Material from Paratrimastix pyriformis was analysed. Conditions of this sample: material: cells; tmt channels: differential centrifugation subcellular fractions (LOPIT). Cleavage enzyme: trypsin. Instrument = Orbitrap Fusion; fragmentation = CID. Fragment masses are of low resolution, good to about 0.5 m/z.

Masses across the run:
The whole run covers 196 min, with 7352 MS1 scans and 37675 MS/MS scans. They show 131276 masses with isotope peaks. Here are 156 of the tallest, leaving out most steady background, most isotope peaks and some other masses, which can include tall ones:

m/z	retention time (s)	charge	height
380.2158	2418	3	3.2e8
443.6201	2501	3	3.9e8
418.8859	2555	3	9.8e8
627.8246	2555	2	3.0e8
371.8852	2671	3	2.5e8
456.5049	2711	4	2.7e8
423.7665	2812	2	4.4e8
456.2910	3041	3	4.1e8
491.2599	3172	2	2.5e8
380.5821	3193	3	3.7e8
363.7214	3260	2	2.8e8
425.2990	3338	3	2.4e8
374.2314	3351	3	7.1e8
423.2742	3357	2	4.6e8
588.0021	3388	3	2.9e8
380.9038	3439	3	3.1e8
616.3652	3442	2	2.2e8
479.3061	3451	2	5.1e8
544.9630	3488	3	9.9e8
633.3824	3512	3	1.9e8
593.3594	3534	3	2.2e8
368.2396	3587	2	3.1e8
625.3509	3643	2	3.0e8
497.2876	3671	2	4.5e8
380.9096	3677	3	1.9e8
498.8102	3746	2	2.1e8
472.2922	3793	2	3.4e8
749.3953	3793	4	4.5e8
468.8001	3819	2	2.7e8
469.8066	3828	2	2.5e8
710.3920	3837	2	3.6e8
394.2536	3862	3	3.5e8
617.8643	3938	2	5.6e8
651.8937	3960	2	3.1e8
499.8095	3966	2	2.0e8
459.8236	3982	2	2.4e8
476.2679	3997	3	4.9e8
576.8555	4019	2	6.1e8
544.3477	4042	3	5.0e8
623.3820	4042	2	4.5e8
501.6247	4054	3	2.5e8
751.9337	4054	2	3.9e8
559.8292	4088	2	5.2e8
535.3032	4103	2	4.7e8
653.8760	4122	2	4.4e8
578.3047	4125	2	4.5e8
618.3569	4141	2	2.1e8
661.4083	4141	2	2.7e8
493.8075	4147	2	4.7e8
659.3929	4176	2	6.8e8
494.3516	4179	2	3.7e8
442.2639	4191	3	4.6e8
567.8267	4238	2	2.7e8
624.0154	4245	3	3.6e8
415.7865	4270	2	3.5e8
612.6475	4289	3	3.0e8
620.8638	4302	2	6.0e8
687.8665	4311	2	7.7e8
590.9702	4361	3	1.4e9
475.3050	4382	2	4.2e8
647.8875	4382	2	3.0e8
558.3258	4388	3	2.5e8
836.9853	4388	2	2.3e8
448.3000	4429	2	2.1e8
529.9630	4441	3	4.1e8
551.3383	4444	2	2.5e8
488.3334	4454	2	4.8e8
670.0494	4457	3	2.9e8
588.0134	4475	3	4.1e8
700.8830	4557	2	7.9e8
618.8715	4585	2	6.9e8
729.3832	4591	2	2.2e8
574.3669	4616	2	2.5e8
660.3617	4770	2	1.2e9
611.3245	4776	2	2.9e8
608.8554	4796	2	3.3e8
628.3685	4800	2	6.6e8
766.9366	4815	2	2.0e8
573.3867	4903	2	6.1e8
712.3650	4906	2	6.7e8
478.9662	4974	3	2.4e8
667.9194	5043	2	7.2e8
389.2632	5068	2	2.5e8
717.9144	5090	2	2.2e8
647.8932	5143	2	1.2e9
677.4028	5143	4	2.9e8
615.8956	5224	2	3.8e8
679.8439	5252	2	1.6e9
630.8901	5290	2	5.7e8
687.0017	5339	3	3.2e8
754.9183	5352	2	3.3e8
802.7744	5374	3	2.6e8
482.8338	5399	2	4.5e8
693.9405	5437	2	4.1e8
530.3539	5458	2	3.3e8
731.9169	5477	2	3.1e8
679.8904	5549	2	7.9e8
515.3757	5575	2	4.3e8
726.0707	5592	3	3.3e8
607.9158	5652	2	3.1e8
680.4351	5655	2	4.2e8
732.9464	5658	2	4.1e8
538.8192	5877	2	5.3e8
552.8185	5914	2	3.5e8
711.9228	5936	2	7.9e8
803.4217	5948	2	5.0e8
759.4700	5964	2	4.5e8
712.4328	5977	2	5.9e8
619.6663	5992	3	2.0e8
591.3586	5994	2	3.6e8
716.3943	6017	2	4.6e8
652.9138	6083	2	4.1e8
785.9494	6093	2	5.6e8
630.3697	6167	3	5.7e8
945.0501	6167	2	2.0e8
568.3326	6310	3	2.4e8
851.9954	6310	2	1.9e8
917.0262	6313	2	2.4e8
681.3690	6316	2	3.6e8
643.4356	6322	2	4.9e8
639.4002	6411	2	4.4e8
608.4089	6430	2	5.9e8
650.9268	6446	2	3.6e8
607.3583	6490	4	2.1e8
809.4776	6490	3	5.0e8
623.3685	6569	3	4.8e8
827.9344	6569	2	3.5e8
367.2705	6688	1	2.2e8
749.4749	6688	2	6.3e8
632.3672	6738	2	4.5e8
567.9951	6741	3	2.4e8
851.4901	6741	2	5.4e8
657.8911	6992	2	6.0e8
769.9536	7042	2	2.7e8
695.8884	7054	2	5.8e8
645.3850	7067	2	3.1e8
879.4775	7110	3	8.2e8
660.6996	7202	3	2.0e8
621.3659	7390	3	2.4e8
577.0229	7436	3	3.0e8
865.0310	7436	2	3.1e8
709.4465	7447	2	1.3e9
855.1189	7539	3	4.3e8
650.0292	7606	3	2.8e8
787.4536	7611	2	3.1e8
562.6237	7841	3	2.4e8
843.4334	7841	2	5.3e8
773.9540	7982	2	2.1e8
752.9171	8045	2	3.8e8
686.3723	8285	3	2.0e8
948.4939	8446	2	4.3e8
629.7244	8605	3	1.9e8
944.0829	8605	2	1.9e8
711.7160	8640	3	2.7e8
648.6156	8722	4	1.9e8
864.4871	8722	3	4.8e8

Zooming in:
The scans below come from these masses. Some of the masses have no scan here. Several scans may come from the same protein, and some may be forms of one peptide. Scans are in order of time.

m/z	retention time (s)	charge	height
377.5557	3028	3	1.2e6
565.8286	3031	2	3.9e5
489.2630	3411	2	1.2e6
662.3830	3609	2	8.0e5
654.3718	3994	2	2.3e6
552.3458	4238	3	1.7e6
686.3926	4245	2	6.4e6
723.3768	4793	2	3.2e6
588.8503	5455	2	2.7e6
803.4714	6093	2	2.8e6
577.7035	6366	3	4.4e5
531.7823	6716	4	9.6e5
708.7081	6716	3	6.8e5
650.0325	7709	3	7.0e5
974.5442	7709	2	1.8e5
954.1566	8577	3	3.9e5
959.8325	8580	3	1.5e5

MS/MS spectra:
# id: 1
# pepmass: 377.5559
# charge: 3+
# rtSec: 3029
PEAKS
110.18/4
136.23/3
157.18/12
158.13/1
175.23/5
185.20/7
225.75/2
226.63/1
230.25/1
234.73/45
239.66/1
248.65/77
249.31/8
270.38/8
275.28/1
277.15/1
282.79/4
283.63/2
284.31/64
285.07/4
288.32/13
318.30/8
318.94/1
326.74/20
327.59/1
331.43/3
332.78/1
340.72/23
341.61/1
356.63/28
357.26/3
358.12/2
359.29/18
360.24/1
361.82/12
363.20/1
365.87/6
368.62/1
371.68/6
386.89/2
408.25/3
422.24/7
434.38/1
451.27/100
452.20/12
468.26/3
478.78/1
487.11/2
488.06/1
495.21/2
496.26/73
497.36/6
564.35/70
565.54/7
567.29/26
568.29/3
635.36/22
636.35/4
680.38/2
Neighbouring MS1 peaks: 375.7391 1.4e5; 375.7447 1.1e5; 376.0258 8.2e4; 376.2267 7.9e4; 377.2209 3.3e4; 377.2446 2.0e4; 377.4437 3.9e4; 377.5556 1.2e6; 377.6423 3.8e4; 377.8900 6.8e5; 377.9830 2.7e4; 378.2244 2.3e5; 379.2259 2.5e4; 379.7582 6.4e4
Sequence: [TMT6plex]-EHALYLR
Confidence in the match: 0.99
Peaks accounted for: [(175.23, "y1"), (288.32, "y2"), (451.27, "y3"), (564.35, "y4"), (282.79, "y4^2+"), (635.36, "y5"), (318.30, "y5^2+"), (386.89, "y6^2+"), (359.29, "b1"), (496.26, "b2"), (248.65, "b2^2+"), (567.29, "b3"), (284.31, "b3^2+"), (680.38, "b4"), (340.72, "b4^2+"), (422.24, "b5^2+"), (157.18, "y1-18"), (468.26, "a2"), (110.18, "imm(H)"), (360.24, "b1 isotope"), (452.20, "y3 isotope"), (497.36, "b2 isotope"), (565.54, "y4 isotope"), (568.29, "b3 isotope"), (636.35, "y5 isotope")]

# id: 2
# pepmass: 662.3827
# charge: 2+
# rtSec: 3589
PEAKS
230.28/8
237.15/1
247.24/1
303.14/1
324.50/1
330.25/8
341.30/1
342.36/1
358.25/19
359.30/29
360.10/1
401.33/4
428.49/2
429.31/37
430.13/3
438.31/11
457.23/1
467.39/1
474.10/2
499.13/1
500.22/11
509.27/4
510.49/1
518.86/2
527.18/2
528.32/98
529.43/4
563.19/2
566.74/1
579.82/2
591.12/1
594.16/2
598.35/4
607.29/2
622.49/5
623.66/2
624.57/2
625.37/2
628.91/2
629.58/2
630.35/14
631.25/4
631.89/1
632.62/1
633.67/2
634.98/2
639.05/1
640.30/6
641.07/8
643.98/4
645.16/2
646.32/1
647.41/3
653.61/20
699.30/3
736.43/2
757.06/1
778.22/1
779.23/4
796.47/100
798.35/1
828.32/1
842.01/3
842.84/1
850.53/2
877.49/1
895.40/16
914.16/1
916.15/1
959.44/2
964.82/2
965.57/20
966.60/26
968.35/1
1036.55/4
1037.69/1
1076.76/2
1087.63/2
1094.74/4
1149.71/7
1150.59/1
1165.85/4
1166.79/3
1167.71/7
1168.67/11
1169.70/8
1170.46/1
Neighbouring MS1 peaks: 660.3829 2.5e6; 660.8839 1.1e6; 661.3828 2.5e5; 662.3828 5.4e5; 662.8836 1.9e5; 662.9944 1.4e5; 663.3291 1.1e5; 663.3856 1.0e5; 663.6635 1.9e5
Sequence: [TMT6plex]-QAVPPQDAIR
Confidence in the match: 0.99
Peaks accounted for: [(359.30, "y3"), (699.30, "y6"), (796.47, "y7"), (895.40, "y8"), (966.60, "y9"), (358.25, "b1"), (429.31, "b2"), (528.32, "b3"), (625.37, "b4"), (965.57, "b7"), (1036.55, "b8"), (1149.71, "b9"), (330.25, "a1"), (401.33, "a2"), (653.61, "prec-18^2+"), (360.10, "y3 isotope"), (430.13, "b2 isotope"), (529.43, "b3 isotope"), (1037.69, "b8 isotope"), (1150.59, "b9 isotope")]

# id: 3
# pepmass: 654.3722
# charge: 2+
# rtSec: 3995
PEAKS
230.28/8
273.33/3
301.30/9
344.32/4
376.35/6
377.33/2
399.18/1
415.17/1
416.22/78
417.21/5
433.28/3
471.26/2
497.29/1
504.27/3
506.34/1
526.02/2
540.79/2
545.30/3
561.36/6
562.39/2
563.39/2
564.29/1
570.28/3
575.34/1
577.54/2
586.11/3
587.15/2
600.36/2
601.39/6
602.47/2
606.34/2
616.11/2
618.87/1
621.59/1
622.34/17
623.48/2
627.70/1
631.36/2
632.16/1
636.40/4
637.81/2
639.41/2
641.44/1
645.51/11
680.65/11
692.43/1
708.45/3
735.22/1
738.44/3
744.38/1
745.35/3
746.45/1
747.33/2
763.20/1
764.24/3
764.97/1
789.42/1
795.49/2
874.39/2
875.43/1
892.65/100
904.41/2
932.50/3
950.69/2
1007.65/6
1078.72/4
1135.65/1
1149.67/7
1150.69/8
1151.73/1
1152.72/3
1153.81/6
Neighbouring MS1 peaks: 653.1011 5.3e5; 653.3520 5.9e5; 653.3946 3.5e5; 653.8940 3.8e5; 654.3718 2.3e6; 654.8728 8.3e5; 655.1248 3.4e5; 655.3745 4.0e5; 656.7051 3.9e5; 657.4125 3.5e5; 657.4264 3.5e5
Sequence: [TMT6plex]-ADPSFGQK[TMT6plex]
Confidence in the match: 0.99
Peaks accounted for: [(376.35, "y1"), (561.36, "y3"), (708.45, "y4"), (892.65, "y6"), (1007.65, "y7"), (301.30, "b1"), (416.22, "b2"), (600.36, "b4"), (747.33, "b5"), (932.50, "b7"), (273.33, "a1"), (645.51, "prec-18^2+"), (377.33, "y1 isotope"), (417.21, "b2 isotope"), (562.39, "y3 isotope")]

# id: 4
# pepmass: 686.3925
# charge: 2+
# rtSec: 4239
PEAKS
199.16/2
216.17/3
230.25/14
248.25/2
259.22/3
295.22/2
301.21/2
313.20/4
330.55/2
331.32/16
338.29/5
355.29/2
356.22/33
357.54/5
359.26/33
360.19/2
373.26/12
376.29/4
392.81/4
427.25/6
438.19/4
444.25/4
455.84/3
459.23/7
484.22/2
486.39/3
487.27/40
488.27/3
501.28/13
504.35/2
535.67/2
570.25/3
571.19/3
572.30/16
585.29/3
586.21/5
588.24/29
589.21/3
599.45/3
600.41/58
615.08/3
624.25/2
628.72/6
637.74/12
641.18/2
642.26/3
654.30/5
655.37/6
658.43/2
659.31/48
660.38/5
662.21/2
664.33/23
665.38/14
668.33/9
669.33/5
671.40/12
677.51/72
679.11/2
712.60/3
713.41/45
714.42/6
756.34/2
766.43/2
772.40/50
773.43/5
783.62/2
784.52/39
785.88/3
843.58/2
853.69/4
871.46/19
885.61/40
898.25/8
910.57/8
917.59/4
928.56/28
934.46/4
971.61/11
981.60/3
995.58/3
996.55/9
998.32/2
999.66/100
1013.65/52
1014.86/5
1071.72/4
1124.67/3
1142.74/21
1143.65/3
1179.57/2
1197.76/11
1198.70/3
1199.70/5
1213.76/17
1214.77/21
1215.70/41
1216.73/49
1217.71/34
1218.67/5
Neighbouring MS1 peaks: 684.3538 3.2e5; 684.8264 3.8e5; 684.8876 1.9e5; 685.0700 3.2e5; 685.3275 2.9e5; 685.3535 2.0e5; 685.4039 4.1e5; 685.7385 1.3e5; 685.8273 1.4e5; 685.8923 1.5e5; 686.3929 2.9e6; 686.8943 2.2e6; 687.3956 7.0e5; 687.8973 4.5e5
Sequence: [TMT6plex]-EQLLASGAPTR
Confidence in the match: 0.99
Peaks accounted for: [(373.26, "y3"), (444.25, "y4"), (501.28, "y5"), (588.24, "y6"), (659.31, "y7"), (772.40, "y8"), (885.61, "y9"), (1013.65, "y10"), (359.26, "b1"), (487.27, "b2"), (600.41, "b3"), (713.41, "b4"), (784.52, "b5"), (871.46, "b6"), (928.56, "b7"), (999.66, "b8"), (1197.76, "b10"), (259.22, "y2-17"), (355.29, "y3-18"), (427.25, "y4-17"), (484.22, "y5-17"), (570.25, "y6-18"), (642.26, "y7-17"), (995.58, "y10-18"), (996.55, "y10-17"), (766.43, "b5-18"), (910.57, "b7-18"), (981.60, "b8-18"), (331.32, "a1"), (459.23, "a2"), (572.30, "a3"), (971.61, "a8"), (677.51, "prec-18^2+"), (360.19, "b1 isotope"), (488.27, "b2 isotope"), (589.21, "y6 isotope"), (660.38, "y7 isotope"), (714.42, "b4 isotope"), (773.43, "y8 isotope"), (1198.70, "b10 isotope")]

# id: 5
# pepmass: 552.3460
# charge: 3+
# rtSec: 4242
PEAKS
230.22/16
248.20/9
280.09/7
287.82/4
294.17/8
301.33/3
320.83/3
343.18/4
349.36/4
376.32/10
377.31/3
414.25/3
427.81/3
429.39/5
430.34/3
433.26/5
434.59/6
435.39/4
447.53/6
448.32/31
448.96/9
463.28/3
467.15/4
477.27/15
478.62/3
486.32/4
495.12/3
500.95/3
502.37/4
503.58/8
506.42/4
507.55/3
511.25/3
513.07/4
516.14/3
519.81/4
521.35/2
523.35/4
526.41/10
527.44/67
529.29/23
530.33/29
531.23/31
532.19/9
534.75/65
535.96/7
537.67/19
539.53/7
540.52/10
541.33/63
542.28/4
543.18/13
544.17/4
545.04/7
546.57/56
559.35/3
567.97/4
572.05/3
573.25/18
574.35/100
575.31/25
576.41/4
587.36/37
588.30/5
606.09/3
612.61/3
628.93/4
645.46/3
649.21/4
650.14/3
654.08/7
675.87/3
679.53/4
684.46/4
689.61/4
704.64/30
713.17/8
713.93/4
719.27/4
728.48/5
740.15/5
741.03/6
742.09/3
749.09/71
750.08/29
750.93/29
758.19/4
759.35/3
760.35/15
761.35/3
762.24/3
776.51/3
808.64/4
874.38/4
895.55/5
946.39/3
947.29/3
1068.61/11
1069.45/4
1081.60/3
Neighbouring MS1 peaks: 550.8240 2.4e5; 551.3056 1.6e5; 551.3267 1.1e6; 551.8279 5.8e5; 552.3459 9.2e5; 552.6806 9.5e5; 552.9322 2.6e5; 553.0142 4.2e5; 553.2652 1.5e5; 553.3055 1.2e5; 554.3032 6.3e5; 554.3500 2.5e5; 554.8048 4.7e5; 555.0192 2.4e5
Sequence: [TMT6plex]-K[TMT6plex]PPNWPTK[TMT6plex]
Confidence in the match: 0.99
Peaks accounted for: [(376.32, "y1"), (477.27, "y2"), (574.35, "y3"), (760.35, "y4"), (874.38, "y5"), (1068.61, "y7"), (534.75, "y7^2+"), (587.36, "b1"), (294.17, "b1^2+"), (684.46, "b2"), (895.55, "b4"), (448.32, "b4^2+"), (1081.60, "b5"), (541.33, "b5^2+"), (559.35, "a1"), (546.57, "prec-18^3+"), (377.31, "y1 isotope"), (575.31, "y3 isotope"), (588.30, "b1 isotope"), (761.35, "y4 isotope"), (1069.45, "y7 isotope")]

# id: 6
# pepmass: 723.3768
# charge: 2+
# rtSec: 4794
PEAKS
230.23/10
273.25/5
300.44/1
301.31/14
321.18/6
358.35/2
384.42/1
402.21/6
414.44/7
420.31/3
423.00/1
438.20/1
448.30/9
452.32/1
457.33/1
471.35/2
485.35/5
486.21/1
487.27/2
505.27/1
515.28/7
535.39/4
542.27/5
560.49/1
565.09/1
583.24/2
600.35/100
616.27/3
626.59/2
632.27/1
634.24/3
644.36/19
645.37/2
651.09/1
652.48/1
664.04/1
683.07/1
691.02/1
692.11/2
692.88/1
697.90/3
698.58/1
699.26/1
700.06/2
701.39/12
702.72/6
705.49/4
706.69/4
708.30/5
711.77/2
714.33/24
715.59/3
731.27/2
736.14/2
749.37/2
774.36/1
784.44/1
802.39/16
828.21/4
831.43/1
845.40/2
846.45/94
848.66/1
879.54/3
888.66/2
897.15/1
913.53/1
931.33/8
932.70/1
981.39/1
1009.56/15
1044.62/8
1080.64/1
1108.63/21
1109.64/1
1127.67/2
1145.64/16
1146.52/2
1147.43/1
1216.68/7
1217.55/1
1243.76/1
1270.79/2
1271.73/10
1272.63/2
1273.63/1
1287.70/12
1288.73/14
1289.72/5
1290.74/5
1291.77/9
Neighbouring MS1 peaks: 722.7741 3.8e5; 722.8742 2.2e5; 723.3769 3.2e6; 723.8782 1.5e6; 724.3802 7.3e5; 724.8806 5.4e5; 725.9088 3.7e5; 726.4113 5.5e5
Sequence: [TMT6plex]-ATLESDYVYR
Confidence in the match: 0.99
Peaks accounted for: [(600.35, "y4"), (802.39, "y6"), (931.33, "y7"), (1044.62, "y8"), (1145.64, "y9"), (301.31, "b1"), (402.21, "b2"), (515.28, "b3"), (644.36, "b4"), (846.45, "b6"), (1009.56, "b7"), (1108.63, "b8"), (1271.73, "b9"), (321.18, "y2-17"), (420.31, "y3-17"), (583.24, "y4-17"), (273.25, "a1"), (487.27, "a3"), (616.27, "a4"), (714.33, "prec-18^2+"), (645.37, "b4 isotope"), (1109.64, "b8 isotope"), (1146.52, "y9 isotope"), (1272.63, "b9 isotope")]

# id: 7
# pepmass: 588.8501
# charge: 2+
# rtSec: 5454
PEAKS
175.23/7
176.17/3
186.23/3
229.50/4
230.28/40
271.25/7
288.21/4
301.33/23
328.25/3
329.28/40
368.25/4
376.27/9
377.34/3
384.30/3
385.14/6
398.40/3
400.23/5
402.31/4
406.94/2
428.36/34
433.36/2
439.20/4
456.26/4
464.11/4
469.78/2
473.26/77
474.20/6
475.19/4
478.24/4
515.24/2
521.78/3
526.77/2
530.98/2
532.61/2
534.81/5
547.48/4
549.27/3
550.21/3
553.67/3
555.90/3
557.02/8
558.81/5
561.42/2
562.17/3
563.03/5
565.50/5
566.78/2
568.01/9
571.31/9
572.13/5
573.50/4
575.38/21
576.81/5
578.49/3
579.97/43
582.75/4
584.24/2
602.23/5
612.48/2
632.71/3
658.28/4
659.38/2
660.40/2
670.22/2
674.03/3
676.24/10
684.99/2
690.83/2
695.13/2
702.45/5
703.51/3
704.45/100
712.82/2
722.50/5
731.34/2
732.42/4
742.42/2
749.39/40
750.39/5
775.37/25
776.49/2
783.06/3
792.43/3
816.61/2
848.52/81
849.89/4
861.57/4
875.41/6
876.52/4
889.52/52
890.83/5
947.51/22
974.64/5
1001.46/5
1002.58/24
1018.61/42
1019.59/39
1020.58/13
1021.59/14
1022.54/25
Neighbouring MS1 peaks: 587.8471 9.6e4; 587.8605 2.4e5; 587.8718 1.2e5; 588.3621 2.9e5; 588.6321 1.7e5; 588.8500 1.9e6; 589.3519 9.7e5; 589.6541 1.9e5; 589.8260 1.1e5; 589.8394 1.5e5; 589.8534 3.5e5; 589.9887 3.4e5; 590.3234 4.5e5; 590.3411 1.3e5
Sequence: [TMT6plex]-VVFEANLR
Confidence in the match: 0.99
Peaks accounted for: [(175.23, "y1"), (288.21, "y2"), (402.31, "y3"), (473.26, "y4"), (749.39, "y6"), (848.52, "y7"), (329.28, "b1"), (428.36, "b2"), (575.38, "b3"), (704.45, "b4"), (775.37, "b5"), (889.52, "b6"), (1002.58, "b7"), (271.25, "y2-17"), (384.30, "y3-18"), (456.26, "y4-17"), (732.42, "y6-17"), (301.33, "a1"), (547.48, "a3"), (579.97, "prec-18^2+"), (474.20, "y4 isotope"), (750.39, "y6 isotope"), (776.49, "b5 isotope")]

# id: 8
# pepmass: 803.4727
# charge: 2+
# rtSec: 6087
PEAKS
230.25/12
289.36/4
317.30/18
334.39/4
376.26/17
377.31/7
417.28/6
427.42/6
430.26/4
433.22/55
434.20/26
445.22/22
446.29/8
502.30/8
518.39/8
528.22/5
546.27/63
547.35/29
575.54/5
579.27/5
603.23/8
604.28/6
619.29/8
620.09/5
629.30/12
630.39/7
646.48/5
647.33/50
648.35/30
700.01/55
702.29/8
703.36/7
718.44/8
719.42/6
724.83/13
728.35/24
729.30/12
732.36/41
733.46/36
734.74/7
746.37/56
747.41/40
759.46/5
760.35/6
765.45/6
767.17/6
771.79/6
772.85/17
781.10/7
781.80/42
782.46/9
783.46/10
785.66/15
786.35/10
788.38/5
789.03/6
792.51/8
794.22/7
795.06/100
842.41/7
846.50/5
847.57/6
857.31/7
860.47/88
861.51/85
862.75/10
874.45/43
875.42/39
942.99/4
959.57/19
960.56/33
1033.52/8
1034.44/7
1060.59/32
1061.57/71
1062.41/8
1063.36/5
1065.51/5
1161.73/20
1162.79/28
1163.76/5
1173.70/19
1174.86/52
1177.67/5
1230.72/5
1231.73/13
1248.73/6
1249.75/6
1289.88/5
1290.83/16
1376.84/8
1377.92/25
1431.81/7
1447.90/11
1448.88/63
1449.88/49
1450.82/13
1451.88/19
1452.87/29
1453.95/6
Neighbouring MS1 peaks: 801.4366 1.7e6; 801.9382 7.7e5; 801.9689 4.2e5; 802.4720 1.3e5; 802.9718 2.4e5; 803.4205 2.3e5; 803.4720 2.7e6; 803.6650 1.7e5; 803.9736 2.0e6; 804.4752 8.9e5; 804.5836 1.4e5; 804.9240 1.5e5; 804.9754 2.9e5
Sequence: [TMT6plex]-SQTTVGAWLGK[TMT6plex]
Confidence in the match: 0.99
Peaks accounted for: [(376.26, "y1"), (433.22, "y2"), (732.36, "y4"), (860.47, "y6"), (959.57, "y7"), (1060.59, "y8"), (1161.73, "y9"), (317.30, "b1"), (445.22, "b2"), (647.33, "b4"), (746.37, "b5"), (874.45, "b7"), (1173.70, "b9"), (1230.72, "b10"), (528.22, "b3-18"), (629.30, "b4-18"), (728.35, "b5-18"), (786.35, "b6-17"), (417.28, "a2"), (518.39, "a3"), (619.29, "a4"), (718.44, "a5"), (846.50, "a7"), (546.27, "b3 or y3"), (446.29, "b2 isotope"), (729.30, "b5-18 isotope")]

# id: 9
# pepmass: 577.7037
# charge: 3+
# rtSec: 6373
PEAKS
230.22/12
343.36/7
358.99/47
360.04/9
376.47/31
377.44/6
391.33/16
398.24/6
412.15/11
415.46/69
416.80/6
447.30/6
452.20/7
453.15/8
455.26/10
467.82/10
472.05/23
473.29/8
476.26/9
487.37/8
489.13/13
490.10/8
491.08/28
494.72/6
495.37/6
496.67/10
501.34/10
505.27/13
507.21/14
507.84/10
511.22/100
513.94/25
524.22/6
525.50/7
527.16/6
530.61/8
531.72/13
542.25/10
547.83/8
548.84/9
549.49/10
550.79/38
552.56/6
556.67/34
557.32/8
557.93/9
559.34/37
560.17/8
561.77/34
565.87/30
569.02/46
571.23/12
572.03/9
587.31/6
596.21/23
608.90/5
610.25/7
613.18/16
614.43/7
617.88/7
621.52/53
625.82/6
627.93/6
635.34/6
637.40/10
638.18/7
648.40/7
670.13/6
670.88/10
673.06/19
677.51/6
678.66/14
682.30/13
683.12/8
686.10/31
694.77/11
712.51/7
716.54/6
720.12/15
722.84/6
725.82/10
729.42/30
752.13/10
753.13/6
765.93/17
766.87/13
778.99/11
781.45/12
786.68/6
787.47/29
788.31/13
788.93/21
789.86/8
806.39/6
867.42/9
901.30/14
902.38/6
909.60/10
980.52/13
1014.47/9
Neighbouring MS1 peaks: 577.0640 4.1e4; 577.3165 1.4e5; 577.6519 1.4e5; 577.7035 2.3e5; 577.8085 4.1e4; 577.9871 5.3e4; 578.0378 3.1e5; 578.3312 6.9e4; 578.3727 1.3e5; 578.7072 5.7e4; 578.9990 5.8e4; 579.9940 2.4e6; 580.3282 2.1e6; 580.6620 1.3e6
Sequence: no peptide assigned

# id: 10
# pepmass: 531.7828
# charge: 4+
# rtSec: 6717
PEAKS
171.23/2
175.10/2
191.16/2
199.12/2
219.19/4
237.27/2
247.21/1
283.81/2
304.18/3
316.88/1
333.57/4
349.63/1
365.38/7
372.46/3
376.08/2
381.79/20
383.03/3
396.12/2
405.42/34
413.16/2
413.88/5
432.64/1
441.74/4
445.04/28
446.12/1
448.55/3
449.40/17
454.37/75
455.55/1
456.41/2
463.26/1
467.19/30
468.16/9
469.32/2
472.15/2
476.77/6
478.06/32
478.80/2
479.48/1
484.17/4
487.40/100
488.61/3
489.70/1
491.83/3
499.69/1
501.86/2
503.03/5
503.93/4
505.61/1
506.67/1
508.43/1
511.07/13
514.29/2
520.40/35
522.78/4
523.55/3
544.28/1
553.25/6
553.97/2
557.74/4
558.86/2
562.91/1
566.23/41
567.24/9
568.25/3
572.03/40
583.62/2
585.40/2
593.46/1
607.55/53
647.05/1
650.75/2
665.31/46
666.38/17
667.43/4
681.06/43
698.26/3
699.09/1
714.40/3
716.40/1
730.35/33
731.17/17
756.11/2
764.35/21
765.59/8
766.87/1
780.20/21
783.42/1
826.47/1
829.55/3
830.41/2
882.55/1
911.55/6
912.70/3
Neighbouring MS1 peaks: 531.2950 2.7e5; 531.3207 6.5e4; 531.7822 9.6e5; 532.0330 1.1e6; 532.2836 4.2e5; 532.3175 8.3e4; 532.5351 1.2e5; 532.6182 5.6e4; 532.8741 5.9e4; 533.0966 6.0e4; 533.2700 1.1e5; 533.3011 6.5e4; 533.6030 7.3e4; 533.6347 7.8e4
Sequence: [TMT6plex]-LRDDFEHAFVVVYER
Confidence in the match: 0.99
Peaks accounted for: [(304.18, "y2"), (467.19, "y3"), (566.23, "y4"), (665.31, "y5"), (764.35, "y6"), (491.83, "y8^2+"), (698.26, "y11^2+"), (572.03, "b7^2+"), (381.79, "b7^3+"), (607.55, "b8^2+"), (405.42, "b8^3+"), (681.06, "b9^2+"), (454.37, "b9^3+"), (730.35, "b10^2+"), (487.40, "b10^3+"), (780.20, "b11^2+"), (520.40, "b11^3+"), (829.55, "b12^2+"), (468.16, "y3 isotope"), (567.24, "y4 isotope"), (666.38, "y5 isotope")]

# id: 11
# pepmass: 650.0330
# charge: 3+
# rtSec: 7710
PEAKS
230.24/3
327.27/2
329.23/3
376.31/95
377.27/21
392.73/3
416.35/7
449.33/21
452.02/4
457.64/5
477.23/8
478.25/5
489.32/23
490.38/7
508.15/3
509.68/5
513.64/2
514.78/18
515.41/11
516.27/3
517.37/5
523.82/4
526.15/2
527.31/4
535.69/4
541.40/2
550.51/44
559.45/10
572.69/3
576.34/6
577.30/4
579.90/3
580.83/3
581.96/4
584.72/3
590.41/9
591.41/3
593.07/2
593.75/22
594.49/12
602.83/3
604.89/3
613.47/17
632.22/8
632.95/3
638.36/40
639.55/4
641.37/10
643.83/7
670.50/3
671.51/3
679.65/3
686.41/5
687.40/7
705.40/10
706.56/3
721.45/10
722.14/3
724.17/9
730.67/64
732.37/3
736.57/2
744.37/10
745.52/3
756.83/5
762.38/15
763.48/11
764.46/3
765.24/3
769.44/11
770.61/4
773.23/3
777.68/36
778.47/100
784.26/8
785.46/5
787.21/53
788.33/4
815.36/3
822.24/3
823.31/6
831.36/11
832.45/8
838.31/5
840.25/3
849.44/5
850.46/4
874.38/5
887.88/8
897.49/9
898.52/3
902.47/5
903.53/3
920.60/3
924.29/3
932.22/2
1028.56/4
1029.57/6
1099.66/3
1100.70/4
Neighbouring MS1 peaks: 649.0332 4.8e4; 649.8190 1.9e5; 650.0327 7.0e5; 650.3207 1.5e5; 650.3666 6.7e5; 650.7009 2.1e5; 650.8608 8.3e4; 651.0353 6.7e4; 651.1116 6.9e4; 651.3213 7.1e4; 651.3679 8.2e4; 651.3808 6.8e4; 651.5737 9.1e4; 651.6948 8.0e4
Sequence: [TMT6plex]-SPLEQLMASGDTIK[TMT6plex]
Confidence in the match: 0.99
Peaks accounted for: [(376.31, "y1"), (489.32, "y2"), (590.41, "y3"), (705.40, "y4"), (762.38, "y5"), (849.44, "y6"), (527.31, "b3"), (897.49, "b6"), (449.33, "b6^2+"), (1028.56, "b7"), (514.78, "b7^2+"), (1099.66, "b8"), (550.51, "b8^2+"), (593.75, "b9^2+"), (730.67, "b12^2+"), (787.21, "b13^2+"), (687.40, "y4-18"), (744.37, "y5-18"), (831.36, "y6-18"), (638.36, "b4-18"), (613.47, "b10-18^2+"), (721.45, "b12-18^2+"), (377.27, "y1 isotope"), (490.38, "y2 isotope"), (591.41, "y3 isotope"), (639.55, "b4-18 isotope"), (706.56, "y4 isotope"), (745.52, "y5-18 isotope"), (898.52, "b6 isotope")]

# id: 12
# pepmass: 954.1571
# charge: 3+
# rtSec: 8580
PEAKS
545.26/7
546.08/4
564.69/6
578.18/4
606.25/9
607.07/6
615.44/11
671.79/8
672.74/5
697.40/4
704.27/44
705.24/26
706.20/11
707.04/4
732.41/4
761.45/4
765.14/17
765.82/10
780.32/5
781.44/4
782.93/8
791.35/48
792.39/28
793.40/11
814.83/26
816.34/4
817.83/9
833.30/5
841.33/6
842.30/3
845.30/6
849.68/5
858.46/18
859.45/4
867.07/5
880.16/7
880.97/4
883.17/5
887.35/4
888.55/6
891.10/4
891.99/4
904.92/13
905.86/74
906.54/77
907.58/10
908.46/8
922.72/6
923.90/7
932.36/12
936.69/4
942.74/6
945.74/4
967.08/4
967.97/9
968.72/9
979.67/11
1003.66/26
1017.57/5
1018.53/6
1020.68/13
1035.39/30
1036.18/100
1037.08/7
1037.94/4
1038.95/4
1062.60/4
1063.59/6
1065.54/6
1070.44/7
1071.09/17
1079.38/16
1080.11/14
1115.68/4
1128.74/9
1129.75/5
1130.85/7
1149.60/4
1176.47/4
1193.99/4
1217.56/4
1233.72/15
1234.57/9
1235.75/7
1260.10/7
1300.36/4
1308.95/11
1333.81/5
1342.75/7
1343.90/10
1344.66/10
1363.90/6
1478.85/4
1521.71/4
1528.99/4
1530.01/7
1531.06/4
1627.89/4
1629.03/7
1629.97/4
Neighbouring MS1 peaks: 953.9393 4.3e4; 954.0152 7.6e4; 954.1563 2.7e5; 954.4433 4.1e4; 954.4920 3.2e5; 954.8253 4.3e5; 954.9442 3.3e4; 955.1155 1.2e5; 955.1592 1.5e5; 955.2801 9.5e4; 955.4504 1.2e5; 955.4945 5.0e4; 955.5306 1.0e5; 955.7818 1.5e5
Sequence: [TMT6plex]-LSAGGPETETGLWVSQNISPMMVAR
Confidence in the match: 0.99
Peaks accounted for: [(704.27, "y6"), (791.35, "y7"), (1018.53, "y9"), (1233.72, "y11"), (615.44, "b5"), (841.33, "b7"), (1342.75, "b12"), (671.79, "b12^2+"), (765.14, "b13^2+"), (1627.89, "b14"), (814.83, "b14^2+"), (1035.39, "b18^2+"), (1079.38, "b19^2+"), (1343.90, "b24^2+"), (705.24, "y6 isotope"), (792.39, "y7 isotope"), (842.30, "b7 isotope"), (1234.57, "y11 isotope")]

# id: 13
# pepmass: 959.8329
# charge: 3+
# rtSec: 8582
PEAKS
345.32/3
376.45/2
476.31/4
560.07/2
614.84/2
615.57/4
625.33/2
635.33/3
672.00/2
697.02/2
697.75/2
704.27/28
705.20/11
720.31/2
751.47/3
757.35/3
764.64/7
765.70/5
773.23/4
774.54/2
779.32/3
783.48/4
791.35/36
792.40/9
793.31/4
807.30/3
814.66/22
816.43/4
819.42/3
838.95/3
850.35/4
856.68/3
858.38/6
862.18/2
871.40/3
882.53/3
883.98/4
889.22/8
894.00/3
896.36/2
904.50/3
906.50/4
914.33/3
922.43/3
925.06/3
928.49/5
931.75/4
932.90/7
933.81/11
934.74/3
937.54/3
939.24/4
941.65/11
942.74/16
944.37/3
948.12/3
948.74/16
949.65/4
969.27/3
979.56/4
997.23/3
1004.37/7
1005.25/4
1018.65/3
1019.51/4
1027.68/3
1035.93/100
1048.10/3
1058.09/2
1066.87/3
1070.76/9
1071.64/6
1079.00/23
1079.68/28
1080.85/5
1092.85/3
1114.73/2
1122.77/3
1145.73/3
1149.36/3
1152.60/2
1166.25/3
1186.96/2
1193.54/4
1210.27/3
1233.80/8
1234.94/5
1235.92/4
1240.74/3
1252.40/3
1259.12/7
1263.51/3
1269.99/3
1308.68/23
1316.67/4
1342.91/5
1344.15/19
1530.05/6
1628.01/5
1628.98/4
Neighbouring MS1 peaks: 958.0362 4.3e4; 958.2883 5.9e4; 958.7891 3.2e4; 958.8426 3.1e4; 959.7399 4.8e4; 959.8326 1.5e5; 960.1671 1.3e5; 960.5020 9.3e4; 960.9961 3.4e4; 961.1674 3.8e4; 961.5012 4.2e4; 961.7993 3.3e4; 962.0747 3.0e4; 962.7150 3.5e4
Sequence: [TMT6plex]-LSAGGPETETGLWVSQNISPM[Oxidation]MVAR with an M+1 precursor
Confidence in the match: 0.35
Runners-up: [TMT6plex]-LSAGGPETETGLWVSQ[Deamidated]NISPMM[Oxidation]VAR [0.20]; [TMT6plex]-LSAGGPETETGLWVSQNISPMM[Oxidation]VAR with an M+1 precursor [0.10]; something unlisted [0.35]
Peaks accounted for (top candidate): [(345.32, "y3"), (476.31, "y4"), (1018.65, "y18^2+"), (615.57, "b5"), (942.74, "b8"), (1628.01, "b14"), (814.66, "b14^2+"), (1035.93, "b18^2+"), (1079.00, "b19^2+"), (1628.98, "b14 isotope")]

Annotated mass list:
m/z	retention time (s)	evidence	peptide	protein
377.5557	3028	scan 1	[TMT6plex]-EHALYLR	Uncharacterized protein (A0ABQ8UB89)
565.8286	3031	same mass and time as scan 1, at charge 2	[TMT6plex]-EHALYLR	Uncharacterized protein (A0ABQ8UB89)
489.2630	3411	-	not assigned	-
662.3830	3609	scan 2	[TMT6plex]-QAVPPQDAIR	Ecotropic viral integration site 5 protein (A0ABQ8U7C1)
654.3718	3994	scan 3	[TMT6plex]-ADPSFGQK[TMT6plex]	Uncharacterized protein (A0ABQ8UKE6)
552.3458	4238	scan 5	[TMT6plex]-K[TMT6plex]PPNWPTK[TMT6plex]	Uncharacterized protein (A0ABQ8UKE6)
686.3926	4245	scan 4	[TMT6plex]-EQLLASGAPTR	Ecotropic viral integration site 5 protein (A0ABQ8U7C1)
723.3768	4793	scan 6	[TMT6plex]-ATLESDYVYR	Uncharacterized protein (A0ABQ8UKE6)
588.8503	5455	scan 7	[TMT6plex]-VVFEANLR	Root hair defective 3 gtp-binding protein (A0ABQ8UDQ5)
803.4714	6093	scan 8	[TMT6plex]-SQTTVGAWLGK[TMT6plex]	Root hair defective 3 gtp-binding protein (A0ABQ8UDQ5)
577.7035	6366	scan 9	not assigned	-
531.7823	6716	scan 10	[TMT6plex]-LRDDFEHAFVVVYER	Uncharacterized protein (A0ABQ8UB89)
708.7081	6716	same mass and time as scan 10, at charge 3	[TMT6plex]-LRDDFEHAFVVVYER	Uncharacterized protein (A0ABQ8UB89)
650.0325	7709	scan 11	[TMT6plex]-SPLEQLMASGDTIK[TMT6plex]	Uncharacterized protein (A0ABQ8UKE6)
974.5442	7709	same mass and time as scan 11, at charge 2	[TMT6plex]-SPLEQLMASGDTIK[TMT6plex]	Uncharacterized protein (A0ABQ8UKE6)
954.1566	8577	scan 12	[TMT6plex]-LSAGGPETETGLWVSQNISPMMVAR	Ecotropic viral integration site 5 protein (A0ABQ8U7C1)
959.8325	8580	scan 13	[TMT6plex]-LSAGGPETETGLWVSQNISPM[Oxidation]MVAR with an M+1 precursor (only a guess)	Ecotropic viral integration site 5 protein (A0ABQ8U7C1), if the peptide is right

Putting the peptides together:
- Scans 1 and 10: 2 peptides of Uncharacterized protein (PAPYR_8131, A0ABQ8UB89). These scans cover residues 112-126 and 176-182 of its 218 residues.
- Scans 2, 4 and 12: 3 peptides of Ecotropic viral integration site 5 protein (PAPYR_11138, A0ABQ8U7C1). These scans cover residues 680-689, 731-755 and 881-891 of its 981 residues. Scan 13 may belong here too.
- Scans 3, 5, 6 and 11: 4 peptides of Uncharacterized protein (PAPYR_6470, A0ABQ8UKE6). These scans cover residues 32-39, 731-740, 1288-1295 and 1351-1364 of its 1596 residues.
- Scans 7 and 8: 2 peptides of Root hair defective 3 gtp-binding protein (PAPYR_8142, A0ABQ8UDQ5). These scans cover residues 100-110 and 218-225 of its 452 residues.